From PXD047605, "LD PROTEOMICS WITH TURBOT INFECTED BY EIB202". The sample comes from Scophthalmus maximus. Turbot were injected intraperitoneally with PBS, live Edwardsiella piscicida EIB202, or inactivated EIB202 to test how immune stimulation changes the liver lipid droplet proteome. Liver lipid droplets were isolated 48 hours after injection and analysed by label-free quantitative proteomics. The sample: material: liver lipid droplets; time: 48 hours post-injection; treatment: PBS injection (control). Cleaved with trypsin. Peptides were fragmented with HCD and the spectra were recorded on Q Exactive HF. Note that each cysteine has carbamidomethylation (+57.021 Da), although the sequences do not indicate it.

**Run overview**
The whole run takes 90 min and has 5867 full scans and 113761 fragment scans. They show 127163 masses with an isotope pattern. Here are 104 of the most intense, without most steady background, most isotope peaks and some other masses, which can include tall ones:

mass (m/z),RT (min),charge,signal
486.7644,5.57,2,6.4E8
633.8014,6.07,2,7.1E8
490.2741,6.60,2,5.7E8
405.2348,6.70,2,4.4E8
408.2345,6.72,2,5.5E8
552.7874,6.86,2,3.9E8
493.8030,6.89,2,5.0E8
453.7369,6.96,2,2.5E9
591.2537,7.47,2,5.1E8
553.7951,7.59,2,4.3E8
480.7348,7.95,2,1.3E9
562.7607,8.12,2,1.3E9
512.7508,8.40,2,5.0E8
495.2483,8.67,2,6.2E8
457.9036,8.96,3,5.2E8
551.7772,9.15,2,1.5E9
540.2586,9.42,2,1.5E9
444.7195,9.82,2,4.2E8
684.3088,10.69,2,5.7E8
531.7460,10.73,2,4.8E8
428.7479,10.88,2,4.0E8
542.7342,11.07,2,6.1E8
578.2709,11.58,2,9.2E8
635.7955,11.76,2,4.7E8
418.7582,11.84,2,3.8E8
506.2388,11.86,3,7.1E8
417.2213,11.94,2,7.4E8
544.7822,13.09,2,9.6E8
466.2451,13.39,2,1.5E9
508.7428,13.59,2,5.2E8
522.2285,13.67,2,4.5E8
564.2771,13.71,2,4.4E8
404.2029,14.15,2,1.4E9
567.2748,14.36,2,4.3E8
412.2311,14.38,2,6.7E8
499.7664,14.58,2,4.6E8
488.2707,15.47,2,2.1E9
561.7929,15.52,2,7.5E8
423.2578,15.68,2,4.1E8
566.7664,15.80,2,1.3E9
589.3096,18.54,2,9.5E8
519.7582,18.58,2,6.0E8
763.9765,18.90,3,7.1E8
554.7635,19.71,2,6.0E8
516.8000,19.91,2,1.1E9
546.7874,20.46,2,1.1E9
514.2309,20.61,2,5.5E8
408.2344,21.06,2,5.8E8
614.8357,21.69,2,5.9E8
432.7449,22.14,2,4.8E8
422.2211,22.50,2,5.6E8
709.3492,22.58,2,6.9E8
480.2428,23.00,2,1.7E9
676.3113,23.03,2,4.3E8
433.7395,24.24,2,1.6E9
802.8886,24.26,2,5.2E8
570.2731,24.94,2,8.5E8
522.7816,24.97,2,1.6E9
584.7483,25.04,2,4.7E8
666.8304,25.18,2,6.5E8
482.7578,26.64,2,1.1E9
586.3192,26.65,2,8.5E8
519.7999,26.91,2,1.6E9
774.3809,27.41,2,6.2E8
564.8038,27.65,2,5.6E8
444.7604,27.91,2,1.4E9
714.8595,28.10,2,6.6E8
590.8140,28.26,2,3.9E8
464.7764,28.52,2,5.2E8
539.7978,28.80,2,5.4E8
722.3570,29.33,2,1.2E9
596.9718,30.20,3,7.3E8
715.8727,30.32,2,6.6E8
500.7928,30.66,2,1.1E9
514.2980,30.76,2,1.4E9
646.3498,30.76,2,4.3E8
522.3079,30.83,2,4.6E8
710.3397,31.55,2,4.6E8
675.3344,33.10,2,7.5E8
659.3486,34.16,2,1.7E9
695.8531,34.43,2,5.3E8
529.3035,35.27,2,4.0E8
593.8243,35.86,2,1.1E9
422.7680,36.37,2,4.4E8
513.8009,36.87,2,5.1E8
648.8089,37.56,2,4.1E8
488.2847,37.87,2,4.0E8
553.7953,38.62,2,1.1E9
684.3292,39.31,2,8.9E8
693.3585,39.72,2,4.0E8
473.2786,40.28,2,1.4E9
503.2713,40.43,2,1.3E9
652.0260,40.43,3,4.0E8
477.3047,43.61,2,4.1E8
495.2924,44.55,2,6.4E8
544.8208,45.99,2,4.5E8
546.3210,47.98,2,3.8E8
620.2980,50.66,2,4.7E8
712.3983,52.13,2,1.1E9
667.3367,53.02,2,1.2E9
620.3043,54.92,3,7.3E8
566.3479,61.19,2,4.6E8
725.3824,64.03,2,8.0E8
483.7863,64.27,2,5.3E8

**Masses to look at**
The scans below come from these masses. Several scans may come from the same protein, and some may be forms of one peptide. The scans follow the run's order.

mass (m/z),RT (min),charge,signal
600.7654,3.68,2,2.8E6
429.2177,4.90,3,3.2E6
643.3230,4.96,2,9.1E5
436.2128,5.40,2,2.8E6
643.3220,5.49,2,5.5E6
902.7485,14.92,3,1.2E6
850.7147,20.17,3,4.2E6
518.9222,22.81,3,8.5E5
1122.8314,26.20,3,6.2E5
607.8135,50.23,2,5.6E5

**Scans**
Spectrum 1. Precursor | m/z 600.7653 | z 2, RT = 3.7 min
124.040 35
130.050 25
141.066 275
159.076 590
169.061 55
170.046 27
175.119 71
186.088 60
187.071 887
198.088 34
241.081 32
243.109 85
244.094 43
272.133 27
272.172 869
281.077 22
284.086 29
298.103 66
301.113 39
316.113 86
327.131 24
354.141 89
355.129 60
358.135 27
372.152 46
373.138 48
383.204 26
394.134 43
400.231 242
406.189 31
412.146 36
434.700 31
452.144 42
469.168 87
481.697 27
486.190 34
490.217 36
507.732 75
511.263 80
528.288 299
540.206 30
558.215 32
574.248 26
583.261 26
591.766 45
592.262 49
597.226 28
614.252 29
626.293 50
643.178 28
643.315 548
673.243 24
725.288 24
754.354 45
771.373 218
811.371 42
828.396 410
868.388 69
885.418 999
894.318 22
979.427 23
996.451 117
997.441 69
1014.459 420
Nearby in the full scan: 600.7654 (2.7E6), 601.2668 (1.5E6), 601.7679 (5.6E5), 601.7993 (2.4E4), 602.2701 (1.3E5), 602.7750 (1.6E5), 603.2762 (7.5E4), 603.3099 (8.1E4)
Peptide matches:
* GEEGGQDQQPR: 99%
Identified fragments:
124.040 35 ?
130.050 25 ?
141.066 275 ?
159.076 590 a2
169.061 55 b2-H2O
170.046 27 ?
175.119 71 y1
186.088 60 internal-GQ
187.071 887 b2
198.088 34 ?
241.081 32 ?
243.109 85 internal-GGQ
244.094 43 internal-QD
272.133 27 ?
272.172 869 y2
281.077 22 ?
284.086 29 ?
298.103 66 b3-H2O
301.113 39 internal-GQD
316.113 86 b3
327.131 24 ?
354.141 89 ?
355.129 60 ?
358.135 27 internal-GGQD
372.152 46 internal-QDQ
373.138 48 b4
383.204 26 y3-NH3
394.134 43 ?
400.231 242 y3
406.189 31 y7-NH3²⁺
412.146 36 b5-H2O
434.700 31 y8-NH3²⁺
452.144 42 ?
469.168 87 ?
481.697 27 ?
486.190 34 ?
490.217 36 ?
507.732 75 y9²⁺
511.263 80 y4-NH3
528.288 299 y4
540.206 30 b6-H2O
558.215 32 b6
574.248 26 ?
583.261 26 ?
591.766 45 prec-H2O²⁺
592.262 49 prec-H2O²⁺ 13C
597.226 28 ?
614.252 29 ?
626.293 50 y5-NH3
643.178 28 ?
643.315 548 y5
673.243 24 b7
725.288 24 ?
754.354 45 y6-NH3
771.373 218 y6
811.371 42 y7-NH3
828.396 410 y7
868.388 69 y8-NH3
885.418 999 y8
894.318 22 ?
979.427 23 ?
996.451 117 y9-H2O
997.441 69 y9-NH3
1014.459 420 y9

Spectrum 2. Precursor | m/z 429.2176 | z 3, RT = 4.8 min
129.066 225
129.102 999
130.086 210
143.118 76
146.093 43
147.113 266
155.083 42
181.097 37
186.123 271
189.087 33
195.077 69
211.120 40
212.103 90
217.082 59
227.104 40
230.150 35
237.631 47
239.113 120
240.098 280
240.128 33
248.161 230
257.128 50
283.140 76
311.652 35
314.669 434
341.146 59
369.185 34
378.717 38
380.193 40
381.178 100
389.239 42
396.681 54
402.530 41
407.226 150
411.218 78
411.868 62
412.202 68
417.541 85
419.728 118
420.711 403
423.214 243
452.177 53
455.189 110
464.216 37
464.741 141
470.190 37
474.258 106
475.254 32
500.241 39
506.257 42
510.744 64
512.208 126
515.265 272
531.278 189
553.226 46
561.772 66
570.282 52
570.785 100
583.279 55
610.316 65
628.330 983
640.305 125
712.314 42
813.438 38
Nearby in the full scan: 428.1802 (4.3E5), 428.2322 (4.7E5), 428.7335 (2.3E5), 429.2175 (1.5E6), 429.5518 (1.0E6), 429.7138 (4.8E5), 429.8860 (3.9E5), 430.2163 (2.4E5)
Peptide matches:
* QQTDGKPGPETK: 99%
Identified fragments:
129.066 225 ?
129.102 999 y1-H2O
130.086 210 y1-NH3
143.118 76 ?
146.093 43 ?
147.113 266 y1
155.083 42 internal-PG
181.097 37 ?
186.123 271 internal-GK
189.087 33 internal-TD-CO
195.077 69 ?
211.120 40 ?
212.103 90 ?
217.082 59 internal-TD
227.104 40 internal-PE
230.150 35 y2-H2O
237.631 47 y4²⁺
239.113 120 b2-H2O
240.098 280 b2-NH3
240.128 33 ?
248.161 230 y2
257.128 50 b2
283.140 76 ?
311.652 35 ?
314.669 434 y6²⁺
341.146 59 b3-NH3
369.185 34 b7-H2O²⁺
378.717 38 y7²⁺
380.193 40 ?
381.178 100 internal-PGPE
389.239 42 ?
396.681 54 ?
402.530 41 ?
407.226 150 y8²⁺
411.218 78 ?
411.868 62 ?
412.202 68 ?
417.541 85 ?
419.728 118 ?
420.711 403 ?
423.214 243 prec-H2O³⁺
452.177 53 ?
455.189 110 b4-H2O
464.216 37 ?
464.741 141 y9²⁺
470.190 37 ?
474.258 106 y4
475.254 32 ?
500.241 39 ?
506.257 42 y10-H2O²⁺
510.744 64 b10-H2O²⁺
512.208 126 b5-H2O
515.265 272 y10²⁺
531.278 189 y5
553.226 46 ?
561.772 66 ?
570.282 52 ?
570.785 100 y11-NH3²⁺
583.279 55 ?
610.316 65 y6-H2O
628.330 983 y6
640.305 125 b6-H2O
712.314 42 ?
813.438 38 ?

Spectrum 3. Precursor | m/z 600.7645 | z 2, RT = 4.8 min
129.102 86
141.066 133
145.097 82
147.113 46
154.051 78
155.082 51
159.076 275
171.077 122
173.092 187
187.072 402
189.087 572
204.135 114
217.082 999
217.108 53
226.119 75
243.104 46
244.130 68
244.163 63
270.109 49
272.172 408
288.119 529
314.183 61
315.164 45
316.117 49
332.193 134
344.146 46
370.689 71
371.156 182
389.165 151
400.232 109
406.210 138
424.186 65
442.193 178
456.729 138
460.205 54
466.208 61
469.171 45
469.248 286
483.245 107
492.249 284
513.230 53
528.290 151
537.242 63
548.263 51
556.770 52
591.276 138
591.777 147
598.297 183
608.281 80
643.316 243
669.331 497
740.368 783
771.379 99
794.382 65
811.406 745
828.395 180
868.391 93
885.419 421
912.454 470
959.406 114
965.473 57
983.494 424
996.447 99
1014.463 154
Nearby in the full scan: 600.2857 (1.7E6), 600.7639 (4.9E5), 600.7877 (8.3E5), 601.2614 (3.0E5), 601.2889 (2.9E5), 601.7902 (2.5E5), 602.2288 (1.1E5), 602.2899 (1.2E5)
The same precursor as scan 1. Shared peaks include scan 1's y2, y3, y4, y5, y6, y7, y8 and y9.
Peptide matches:
* GEEGGQDQQPR: 99%
Identified fragments:
129.102 86 ?
141.066 133 ?
145.097 82 ?
147.113 46 ?
154.051 78 ?
155.082 51 ?
159.076 275 a2
171.077 122 ?
173.092 187 ?
187.072 402 b2
189.087 572 ?
204.135 114 ?
217.082 999 ?
217.108 53 ?
226.119 75 ?
243.104 46 ?
244.130 68 ?
244.163 63 ?
270.109 49 ?
272.172 408 y2
288.119 529 a3
314.183 61 ?
315.164 45 ?
316.117 49 b3
332.193 134 ?
344.146 46 ?
370.689 71 ?
371.156 182 ?
389.165 151 ?
400.232 109 y3
406.210 138 ?
424.186 65 ?
442.193 178 ?
456.729 138 ?
460.205 54 ?
466.208 61 ?
469.171 45 ?
469.248 286 ?
483.245 107 ?
492.249 284 ?
513.230 53 ?
528.290 151 y4
537.242 63 ?
548.263 51 ?
556.770 52 ?
591.276 138 ?
591.777 147 ?
598.297 183 ?
608.281 80 ?
643.316 243 y5
669.331 497 ?
740.368 783 ?
771.379 99 y6
794.382 65 ?
811.406 745 ?
828.395 180 y7
868.391 93 y8-NH3
885.419 421 y8
912.454 470 ?
959.406 114 ?
965.473 57 ?
983.494 424 ?
996.447 99 y9-H2O
1014.463 154 y9

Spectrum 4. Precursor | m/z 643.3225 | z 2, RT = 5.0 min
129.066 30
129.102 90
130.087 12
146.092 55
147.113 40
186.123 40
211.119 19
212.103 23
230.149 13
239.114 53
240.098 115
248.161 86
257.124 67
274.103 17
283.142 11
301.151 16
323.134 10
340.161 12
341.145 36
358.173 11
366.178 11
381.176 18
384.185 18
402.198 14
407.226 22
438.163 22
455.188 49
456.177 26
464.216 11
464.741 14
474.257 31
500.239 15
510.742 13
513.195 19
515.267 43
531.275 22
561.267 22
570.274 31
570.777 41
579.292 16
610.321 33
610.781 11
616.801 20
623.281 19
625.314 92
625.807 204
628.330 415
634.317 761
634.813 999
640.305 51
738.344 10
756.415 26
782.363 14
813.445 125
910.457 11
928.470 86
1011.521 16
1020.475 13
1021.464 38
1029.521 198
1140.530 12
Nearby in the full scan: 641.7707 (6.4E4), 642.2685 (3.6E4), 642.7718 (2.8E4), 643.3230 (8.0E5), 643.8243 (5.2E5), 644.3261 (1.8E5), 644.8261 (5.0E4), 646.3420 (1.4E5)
The same neutral mass as scan 2, at another charge and at about the same time. Shared peaks include that scan's y1, y2, y4, y5, y6, y8²⁺, y9²⁺ and y10²⁺.
Peptide matches:
* QQTDGKPGPETK: 99%
Identified fragments:
129.066 30 ?
129.102 90 y1-H2O
130.087 12 y1-NH3
146.092 55 ?
147.113 40 y1
186.123 40 internal-GK
211.119 19 ?
212.103 23 ?
230.149 13 y2-H2O
239.114 53 b2-H2O
240.098 115 b2-NH3
248.161 86 y2
257.124 67 b2
274.103 17 internal-TDG
283.142 11 ?
301.151 16 internal-DGK
323.134 10 ?
340.161 12 b3-H2O
341.145 36 b3-NH3
358.173 11 b3
366.178 11 ?
381.176 18 internal-PGPE
384.185 18 ?
402.198 14 internal-TDGK
407.226 22 y8²⁺
438.163 22 ?
455.188 49 b4-H2O
456.177 26 b4-NH3
464.216 11 ?
464.741 14 y9²⁺
474.257 31 y4
500.239 15 ?
510.742 13 b10-H2O²⁺
513.195 19 b5-NH3
515.267 43 y10²⁺
531.275 22 y5
561.267 22 b11-H2O²⁺
570.274 31 b11²⁺
570.777 41 y11-NH3²⁺
579.292 16 y11²⁺
610.321 33 y6-H2O
610.781 11 ?
616.801 20 ?
623.281 19 ?
625.314 92 ?
625.807 204 ?
628.330 415 y6
634.317 761 prec-H2O²⁺
634.813 999 prec-NH3²⁺
640.305 51 b6-H2O
738.344 10 b7-NH3
756.415 26 ?
782.363 14 ?
813.445 125 y8
910.457 11 y9-H2O
928.470 86 y9
1011.521 16 y10-H2O
1020.475 13 b10-H2O
1021.464 38 b10-NH3
1029.521 198 y10
1140.530 12 ?

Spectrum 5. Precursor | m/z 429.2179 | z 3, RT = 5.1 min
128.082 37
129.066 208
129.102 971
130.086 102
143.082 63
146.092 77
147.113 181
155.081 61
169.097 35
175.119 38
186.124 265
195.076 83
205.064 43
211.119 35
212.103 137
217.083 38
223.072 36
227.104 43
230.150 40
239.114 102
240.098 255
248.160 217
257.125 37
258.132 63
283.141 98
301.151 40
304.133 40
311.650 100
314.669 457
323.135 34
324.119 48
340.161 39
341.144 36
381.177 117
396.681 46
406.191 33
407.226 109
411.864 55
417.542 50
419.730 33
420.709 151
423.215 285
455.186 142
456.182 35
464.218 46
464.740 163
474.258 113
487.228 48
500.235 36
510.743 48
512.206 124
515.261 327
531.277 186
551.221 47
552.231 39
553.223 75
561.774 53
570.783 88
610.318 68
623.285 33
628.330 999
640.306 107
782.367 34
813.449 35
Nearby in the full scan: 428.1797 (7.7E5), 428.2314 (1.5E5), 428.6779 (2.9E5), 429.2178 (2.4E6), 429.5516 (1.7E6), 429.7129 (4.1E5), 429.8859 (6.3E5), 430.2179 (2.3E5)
Same precursor as scan 2 and at about the same time. Recurring here: scan 2's y2, y4, y5, y6, y6²⁺, y8²⁺, y9²⁺ and y10²⁺.
Peptide matches:
* QQTDGKPGPETK: 99%
Identified fragments:
128.082 37 ?
129.066 208 ?
129.102 971 y1-H2O
130.086 102 y1-NH3
143.082 63 ?
146.092 77 ?
147.113 181 y1
155.081 61 internal-PG
169.097 35 ?
175.119 38 ?
186.124 265 internal-GK
195.076 83 ?
205.064 43 ?
211.119 35 ?
212.103 137 ?
217.083 38 internal-TD
223.072 36 ?
227.104 43 internal-PE
230.150 40 y2-H2O
239.114 102 b2-H2O
240.098 255 b2-NH3
248.160 217 y2
257.125 37 b2
258.132 63 ?
283.141 98 ?
301.151 40 internal-DGK
304.133 40 ?
311.650 100 ?
314.669 457 y6²⁺
323.135 34 ?
324.119 48 ?
340.161 39 b3-H2O
341.144 36 b3-NH3
381.177 117 internal-PGPE
396.681 46 ?
406.191 33 ?
407.226 109 y8²⁺
411.864 55 ?
417.542 50 ?
419.730 33 ?
420.709 151 ?
423.215 285 prec-H2O³⁺
455.186 142 b4-H2O
456.182 35 ?
464.218 46 ?
464.740 163 y9²⁺
474.258 113 y4
487.228 48 ?
500.235 36 ?
510.743 48 b10-H2O²⁺
512.206 124 b5-H2O
515.261 327 y10²⁺
531.277 186 y5
551.221 47 ?
552.231 39 ?
553.223 75 ?
561.774 53 ?
570.783 88 y11-NH3²⁺
610.318 68 y6-H2O
623.285 33 ?
628.330 999 y6
640.306 107 b6-H2O
782.367 34 ?
813.449 35 y8

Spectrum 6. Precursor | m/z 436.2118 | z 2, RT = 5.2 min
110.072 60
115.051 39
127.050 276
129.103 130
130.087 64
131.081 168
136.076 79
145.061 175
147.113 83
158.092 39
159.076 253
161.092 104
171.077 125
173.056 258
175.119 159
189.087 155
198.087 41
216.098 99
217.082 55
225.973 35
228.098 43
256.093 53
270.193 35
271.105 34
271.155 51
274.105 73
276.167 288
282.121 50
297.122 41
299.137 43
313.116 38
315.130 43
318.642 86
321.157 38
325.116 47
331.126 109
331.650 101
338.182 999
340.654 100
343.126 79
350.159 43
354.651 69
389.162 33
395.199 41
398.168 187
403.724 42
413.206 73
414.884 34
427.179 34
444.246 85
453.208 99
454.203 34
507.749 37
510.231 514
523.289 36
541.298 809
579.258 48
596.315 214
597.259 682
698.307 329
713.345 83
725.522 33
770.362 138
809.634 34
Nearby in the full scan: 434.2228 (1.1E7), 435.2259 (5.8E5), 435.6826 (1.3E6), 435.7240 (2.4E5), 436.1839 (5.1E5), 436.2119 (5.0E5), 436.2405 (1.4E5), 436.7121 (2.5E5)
Peptide matches:
* TGGDPPAEK: 99%
Identified fragments:
110.072 60 ?
115.051 39 ?
127.050 276 ?
129.103 130 y1-H2O
130.087 64 y1-NH3
131.081 168 a2
136.076 79 ?
145.061 175 ?
147.113 83 y1
158.092 39 ?
159.076 253 b2
161.092 104 ?
171.077 125 ?
173.056 258 ?
175.119 159 ?
189.087 155 ?
198.087 41 b3-H2O
216.098 99 b3
217.082 55 ?
225.973 35 ?
228.098 43 ?
256.093 53 ?
270.193 35 ?
271.105 34 ?
271.155 51 y5²⁺
274.105 73 ?
276.167 288 ?
282.121 50 ?
297.122 41 ?
299.137 43 ?
313.116 38 b4-H2O
315.130 43 ?
318.642 86 ?
321.157 38 ?
325.116 47 ?
331.126 109 b4
331.650 101 ?
338.182 999 ?
340.654 100 ?
343.126 79 ?
350.159 43 ?
354.651 69 ?
389.162 33 ?
395.199 41 ?
398.168 187 ?
403.724 42 ?
413.206 73 ?
414.884 34 ?
427.179 34 ?
444.246 85 y4
453.208 99 ?
454.203 34 ?
507.749 37 ?
510.231 514 ?
523.289 36 y5-H2O
541.298 809 y5
579.258 48 ?
596.315 214 ?
597.259 682 ?
698.307 329 ?
713.345 83 y7
725.522 33 ?
770.362 138 y8
809.634 34 ?
Probable co-eluting peptide: GDTSGDYR (2+, m/z 435.68): b2 173.056, y1 175.119, b3 274.105, y2 338.182, y3 453.208, y4 510.231, y5 597.259, y6 698.307

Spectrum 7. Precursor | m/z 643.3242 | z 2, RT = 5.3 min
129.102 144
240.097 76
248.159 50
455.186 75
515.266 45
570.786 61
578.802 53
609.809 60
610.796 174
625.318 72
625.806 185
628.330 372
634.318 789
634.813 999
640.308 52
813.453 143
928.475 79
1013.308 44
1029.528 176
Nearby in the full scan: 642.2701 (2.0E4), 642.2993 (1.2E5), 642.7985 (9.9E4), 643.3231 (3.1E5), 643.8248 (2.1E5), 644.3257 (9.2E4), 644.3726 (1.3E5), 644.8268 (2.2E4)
The same neutral mass as scan 5, at another charge and at about the same time. Recurring here: that scan's y2, y6, y8 and y10²⁺.
Peptide matches:
* QQTDGKPGPETK: 90%
Identified fragments:
129.102 144 y1-H2O
240.097 76 b2-NH3
248.159 50 y2
455.186 75 b4-H2O
515.266 45 y10²⁺
570.786 61 y11-NH3²⁺
578.802 53 ?
609.809 60 ?
610.796 174 ?
625.318 72 ?
625.806 185 ?
628.330 372 y6
634.318 789 prec-H2O²⁺
634.813 999 prec-NH3²⁺
640.308 52 b6-H2O
813.453 143 y8
928.475 79 y9
1013.308 44 ?
1029.528 176 y10

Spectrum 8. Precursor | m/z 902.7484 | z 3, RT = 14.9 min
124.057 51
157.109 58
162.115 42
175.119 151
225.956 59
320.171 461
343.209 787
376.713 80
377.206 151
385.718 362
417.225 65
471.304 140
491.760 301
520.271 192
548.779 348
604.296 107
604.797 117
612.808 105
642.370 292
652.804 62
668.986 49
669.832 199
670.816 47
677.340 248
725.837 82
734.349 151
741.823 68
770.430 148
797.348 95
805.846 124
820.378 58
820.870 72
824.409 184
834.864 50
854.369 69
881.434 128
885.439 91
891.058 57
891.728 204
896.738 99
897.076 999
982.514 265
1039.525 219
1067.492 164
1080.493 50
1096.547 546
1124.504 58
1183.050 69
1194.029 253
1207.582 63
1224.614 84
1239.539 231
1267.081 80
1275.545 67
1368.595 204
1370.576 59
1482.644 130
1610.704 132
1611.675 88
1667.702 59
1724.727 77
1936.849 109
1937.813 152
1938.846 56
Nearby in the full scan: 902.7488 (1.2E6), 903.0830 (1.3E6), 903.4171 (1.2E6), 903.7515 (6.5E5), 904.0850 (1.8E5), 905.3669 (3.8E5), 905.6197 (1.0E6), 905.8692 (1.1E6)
Peptide matches:
* RYPPYFGGEGDENQGGPDQGNKPAR: 99%
Identified fragments:
124.057 51 ?
157.109 58 y1-H2O
162.115 42 ?
175.119 151 y1
225.956 59 ?
320.171 461 b2
343.209 787 y3
376.713 80 ?
377.206 151 y7-NH3²⁺
385.718 362 y7²⁺
417.225 65 b3
471.304 140 y4
491.760 301 y9²⁺
520.271 192 y10²⁺
548.779 348 y11²⁺
604.296 107 y12-NH3²⁺
604.797 117 y12-NH3²⁺ 13C
612.808 105 y12²⁺
642.370 292 y6
652.804 62 ?
668.986 49 ?
669.832 199 y13²⁺
670.816 47 ?
677.340 248 b5
725.837 82 y14-NH3²⁺
734.349 151 y14²⁺
741.823 68 b13²⁺
770.430 148 y7
797.348 95 b14-NH3²⁺
805.846 124 b14²⁺
820.378 58 y16²⁺
820.870 72 ?
824.409 184 b6
834.864 50 ?
854.369 69 b16-NH3²⁺
881.434 128 b7
885.439 91 y8
891.058 57 ?
891.728 204 ?
896.738 99 prec-H2O³⁺
897.076 999 prec-NH3³⁺
982.514 265 y9
1039.525 219 y10
1067.492 164 b9
1080.493 50 ?
1096.547 546 y11
1124.504 58 b10
1183.050 69 ?
1194.029 253 y23²⁺
1207.582 63 y12-NH3
1224.614 84 y12
1239.539 231 b11
1267.081 80 ?
1275.545 67 y24²⁺
1368.595 204 b12
1370.576 59 ?
1482.644 130 b13
1610.704 132 b14
1611.675 88 ?
1667.702 59 b15
1724.727 77 b16
1936.849 109 ?
1937.813 152 ?
1938.846 56 ?

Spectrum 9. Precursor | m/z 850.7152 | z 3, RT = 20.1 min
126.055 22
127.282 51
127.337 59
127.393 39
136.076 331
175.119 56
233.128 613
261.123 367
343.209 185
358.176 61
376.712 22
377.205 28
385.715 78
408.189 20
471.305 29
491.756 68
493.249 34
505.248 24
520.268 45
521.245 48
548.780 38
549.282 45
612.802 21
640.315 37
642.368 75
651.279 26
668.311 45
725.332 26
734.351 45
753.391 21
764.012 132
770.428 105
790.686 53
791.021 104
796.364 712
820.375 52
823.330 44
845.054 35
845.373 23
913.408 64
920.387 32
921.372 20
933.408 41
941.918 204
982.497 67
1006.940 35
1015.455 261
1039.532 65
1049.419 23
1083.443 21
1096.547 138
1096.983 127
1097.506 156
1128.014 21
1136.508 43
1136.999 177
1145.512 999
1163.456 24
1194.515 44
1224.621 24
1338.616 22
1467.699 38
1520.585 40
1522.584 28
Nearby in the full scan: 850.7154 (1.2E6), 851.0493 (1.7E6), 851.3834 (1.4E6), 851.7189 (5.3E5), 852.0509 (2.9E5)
Relative to scan 8, the neutral mass is about 156.10 Da lighter. Recurring here: that scan's y9²⁺, y10, y10²⁺, y11, y11²⁺, y12²⁺, y14²⁺ and y16²⁺. Shifted by that mass: scan 8's b3 to 261.123 (b2 here), b5 to 521.245 (b4 here), b6 to 668.311 (b5 here), b7 to 725.332 (b6 here), b11 to 1083.443 (b10 here).
Peptide matches:
* YPPYFGGEGDENQGGPDQGNKPAR: 99%
Identified fragments:
126.055 22 ?
127.282 51 ?
127.337 59 ?
127.393 39 ?
136.076 331 imm. Y
175.119 56 y1
233.128 613 a2
261.123 367 b2
343.209 185 y3
358.176 61 b3
376.712 22 ?
377.205 28 y7-NH3²⁺
385.715 78 y7²⁺
408.189 20 internal-PYF
471.305 29 y4
491.756 68 y9²⁺
493.249 34 ?
505.248 24 internal-PPYF
520.268 45 y10²⁺
521.245 48 b4
548.780 38 y11²⁺
549.282 45 y11²⁺ 13C
612.802 21 y12²⁺
640.315 37 a5
642.368 75 y6
651.279 26 internal-PYFGGE
668.311 45 b5
725.332 26 b6
734.351 45 y14²⁺
753.391 21 ?
764.012 132 y22³⁺
770.428 105 y7
790.686 53 ?
791.021 104 ?
796.364 712 y23³⁺
820.375 52 y16²⁺
823.330 44 ?
845.054 35 ?
845.373 23 ?
913.408 64 y18²⁺
920.387 32 ?
921.372 20 ?
933.408 41 y19-NH3²⁺
941.918 204 y19²⁺
982.497 67 ?
1006.940 35 y20-NH3²⁺
1015.455 261 y20²⁺
1039.532 65 y10
1049.419 23 ?
1083.443 21 b10
1096.547 138 y11
1096.983 127 y21²⁺
1097.506 156 ?
1128.014 21 ?
1136.508 43 y22-H2O²⁺
1136.999 177 y22-NH3²⁺
1145.512 999 y22²⁺
1163.456 24 ?
1194.515 44 ?
1224.621 24 ?
1338.616 22 ?
1467.699 38 y14
1520.585 40 ?
1522.584 28 ?

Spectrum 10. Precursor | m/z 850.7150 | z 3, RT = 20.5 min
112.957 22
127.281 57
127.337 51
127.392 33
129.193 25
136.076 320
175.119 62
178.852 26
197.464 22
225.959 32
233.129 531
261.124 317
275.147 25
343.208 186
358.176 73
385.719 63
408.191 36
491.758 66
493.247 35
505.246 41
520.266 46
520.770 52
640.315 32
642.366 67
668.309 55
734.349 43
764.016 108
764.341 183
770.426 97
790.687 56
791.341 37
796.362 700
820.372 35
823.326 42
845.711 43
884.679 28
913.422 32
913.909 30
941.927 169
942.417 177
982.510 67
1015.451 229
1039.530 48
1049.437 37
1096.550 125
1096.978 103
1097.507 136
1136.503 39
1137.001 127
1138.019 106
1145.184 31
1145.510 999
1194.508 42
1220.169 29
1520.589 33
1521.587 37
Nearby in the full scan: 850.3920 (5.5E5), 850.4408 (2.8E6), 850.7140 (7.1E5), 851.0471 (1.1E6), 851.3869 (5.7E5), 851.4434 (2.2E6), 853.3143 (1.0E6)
The same precursor as scan 9 and at about the same time. Shared peaks include scan 9's y11, y14²⁺, y16²⁺, y19²⁺, y20²⁺, y21²⁺, y22²⁺ and y23³⁺.
Peptide matches:
* YPPYFGGEGDENQGGPDQGNKPAR: 99%
Identified fragments:
112.957 22 ?
127.281 57 ?
127.337 51 ?
127.392 33 ?
129.193 25 ?
136.076 320 imm. Y
175.119 62 y1
178.852 26 ?
197.464 22 ?
225.959 32 ?
233.129 531 a2
261.124 317 b2
275.147 25 ?
343.208 186 y3
358.176 73 b3
385.719 63 y7²⁺
408.191 36 internal-PYF
491.758 66 y9²⁺
493.247 35 ?
505.246 41 internal-PPYF
520.266 46 y10²⁺
520.770 52 y10²⁺ 13C
640.315 32 a5
642.366 67 y6
668.309 55 b5
734.349 43 y14²⁺
764.016 108 ?
764.341 183 b7-H2O
770.426 97 y7
790.687 56 ?
791.341 37 ?
796.362 700 y23³⁺
820.372 35 y16²⁺
823.326 42 ?
845.711 43 ?
884.679 28 ?
913.422 32 ?
913.909 30 ?
941.927 169 y19²⁺
942.417 177 ?
982.510 67 y9
1015.451 229 y20²⁺
1039.530 48 y10
1049.437 37 ?
1096.550 125 y11
1096.978 103 y21²⁺
1097.507 136 ?
1136.503 39 y22-H2O²⁺
1137.001 127 y22-NH3²⁺
1138.019 106 ?
1145.184 31 ?
1145.510 999 y22²⁺
1194.508 42 ?
1220.169 29 ?
1520.589 33 ?
1521.587 37 ?

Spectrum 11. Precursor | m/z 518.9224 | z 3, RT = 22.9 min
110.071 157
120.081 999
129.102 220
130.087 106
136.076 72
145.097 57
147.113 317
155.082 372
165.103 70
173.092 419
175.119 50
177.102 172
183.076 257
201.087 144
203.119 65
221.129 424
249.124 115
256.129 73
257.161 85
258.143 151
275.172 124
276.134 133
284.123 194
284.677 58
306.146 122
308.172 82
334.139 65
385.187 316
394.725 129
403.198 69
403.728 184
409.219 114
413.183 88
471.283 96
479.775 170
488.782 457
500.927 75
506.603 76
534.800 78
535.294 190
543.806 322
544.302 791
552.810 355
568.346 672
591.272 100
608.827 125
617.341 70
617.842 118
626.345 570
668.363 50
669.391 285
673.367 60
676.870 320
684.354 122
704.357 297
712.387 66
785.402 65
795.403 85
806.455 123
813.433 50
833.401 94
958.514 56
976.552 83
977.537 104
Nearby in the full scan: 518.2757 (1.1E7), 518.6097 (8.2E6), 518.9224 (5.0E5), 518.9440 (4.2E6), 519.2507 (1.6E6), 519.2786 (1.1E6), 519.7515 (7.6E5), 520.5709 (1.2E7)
Peptide matches: no confident match

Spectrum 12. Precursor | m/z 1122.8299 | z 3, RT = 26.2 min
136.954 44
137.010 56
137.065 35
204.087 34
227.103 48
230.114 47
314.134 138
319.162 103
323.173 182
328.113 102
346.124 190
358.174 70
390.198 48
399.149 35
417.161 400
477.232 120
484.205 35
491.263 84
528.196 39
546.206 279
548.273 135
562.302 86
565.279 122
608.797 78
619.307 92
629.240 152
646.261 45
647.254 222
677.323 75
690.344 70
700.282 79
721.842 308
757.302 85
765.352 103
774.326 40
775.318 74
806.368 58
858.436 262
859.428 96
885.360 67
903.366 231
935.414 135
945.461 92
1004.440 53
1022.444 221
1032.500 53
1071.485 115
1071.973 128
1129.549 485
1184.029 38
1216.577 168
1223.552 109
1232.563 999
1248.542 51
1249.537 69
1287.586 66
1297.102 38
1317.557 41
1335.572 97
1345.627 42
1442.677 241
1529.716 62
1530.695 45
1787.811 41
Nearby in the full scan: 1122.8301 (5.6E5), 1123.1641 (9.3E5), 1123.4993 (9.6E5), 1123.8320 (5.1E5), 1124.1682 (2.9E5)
Peptide matches:
* (ac)-SSEAETQQPPQPAADEESPESPSSPAAAASAGDK: 99%
Identified fragments:
136.954 44 ?
137.010 56 ?
137.065 35 ?
204.087 34 ?
227.103 48 internal-PE
230.114 47 y5-H2O²⁺
314.134 138 internal-ESP
319.162 103 y3
323.173 182 internal-QPP
328.113 102 b3-H2O
346.124 190 b3
358.174 70 internal-TQQ
390.198 48 y4
399.149 35 b4-H2O
417.161 400 b4
477.232 120 y5
484.205 35 internal-PAADE
491.263 84 internal-PPQPA
528.196 39 b5-H2O
546.206 279 b5
548.273 135 y6
562.302 86 internal-PPQPAA
565.279 122 y13²⁺
608.797 78 y14²⁺
619.307 92 y7
629.240 152 b6-H2O
646.261 45 ?
647.254 222 b6
677.323 75 ?
690.344 70 y8
700.282 79 ?
721.842 308 y16²⁺
757.302 85 b7-H2O
765.352 103 y17²⁺
774.326 40 ?
775.318 74 b7
806.368 58 ?
858.436 262 y10
859.428 96 ?
885.360 67 b8-H2O
903.366 231 b8
935.414 135 ?
945.461 92 y11
1004.440 53 ?
1022.444 221 ?
1032.500 53 y12
1071.485 115 y23²⁺
1071.973 128 ?
1129.549 485 y13
1184.029 38 y25²⁺
1216.577 168 y14
1223.552 109 y26-H2O²⁺
1232.563 999 y26²⁺
1248.542 51 ?
1249.537 69 ?
1287.586 66 y27-H2O²⁺
1297.102 38 ?
1317.557 41 ?
1335.572 97 ?
1345.627 42 y15
1442.677 241 y16
1529.716 62 y17
1530.695 45 ?
1787.811 41 y19

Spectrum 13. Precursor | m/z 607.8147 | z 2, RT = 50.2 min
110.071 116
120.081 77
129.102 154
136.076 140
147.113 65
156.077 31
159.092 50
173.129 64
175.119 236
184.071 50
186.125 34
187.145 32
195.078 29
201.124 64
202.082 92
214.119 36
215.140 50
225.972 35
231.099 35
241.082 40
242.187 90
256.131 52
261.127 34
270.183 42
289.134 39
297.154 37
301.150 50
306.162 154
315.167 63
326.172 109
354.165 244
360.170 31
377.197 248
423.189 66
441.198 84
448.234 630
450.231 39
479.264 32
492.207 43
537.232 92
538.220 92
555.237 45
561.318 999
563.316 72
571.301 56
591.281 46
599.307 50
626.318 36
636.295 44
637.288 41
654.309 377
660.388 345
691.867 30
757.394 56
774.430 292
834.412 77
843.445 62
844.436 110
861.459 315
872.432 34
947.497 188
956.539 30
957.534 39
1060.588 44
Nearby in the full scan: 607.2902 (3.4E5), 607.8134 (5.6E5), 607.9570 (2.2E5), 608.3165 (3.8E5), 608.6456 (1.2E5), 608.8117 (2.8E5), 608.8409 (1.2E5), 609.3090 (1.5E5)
Peptide matches: unidentified

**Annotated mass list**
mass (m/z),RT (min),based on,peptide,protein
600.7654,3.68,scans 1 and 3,GEEGGQDQQPR,Nuclease-sensitive element-binding protein 1 isoform 2 (A0A2U9C2Y7)
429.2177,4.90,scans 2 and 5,QQTDGKPGPETK,Nuclease-sensitive element-binding protein 1 isoform 2 (A0A2U9C2Y7)
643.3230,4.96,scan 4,QQTDGKPGPETK,Nuclease-sensitive element-binding protein 1 isoform 2 (A0A2U9C2Y7)
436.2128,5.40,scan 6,TGGDPPAEK,Nuclease-sensitive element-binding protein 1 isoform 2 (A0A2U9C2Y7)
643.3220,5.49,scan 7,QQTDGKPGPETK,Nuclease-sensitive element-binding protein 1 isoform 2 (A0A2U9C2Y7)
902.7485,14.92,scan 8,RYPPYFGGEGDENQGGPDQGNKPAR,Nuclease-sensitive element-binding protein 1 isoform 2 (A0A2U9C2Y7)
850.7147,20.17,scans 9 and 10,YPPYFGGEGDENQGGPDQGNKPAR,Nuclease-sensitive element-binding protein 1 isoform 2 (A0A2U9C2Y7)
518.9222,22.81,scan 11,unassigned,-
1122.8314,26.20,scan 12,(ac)-SSEAETQQPPQPAADEESPESPSSPAAAASAGDK,Nuclease-sensitive element-binding protein 1 isoform 2 (A0A2U9C2Y7)
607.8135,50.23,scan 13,unassigned,-

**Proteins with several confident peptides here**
- Scans 1, 2, 3, 4, 5, 6, 7, 8, 9, 10 and 12: 6 peptides of Nuclease-sensitive element-binding protein 1 isoform 2 (SMAX5B_003263, A0A2U9C2Y7). These scans cover residues 2-35, 190-214, 247-257, 272-283 and 287-295 of its 307 residues.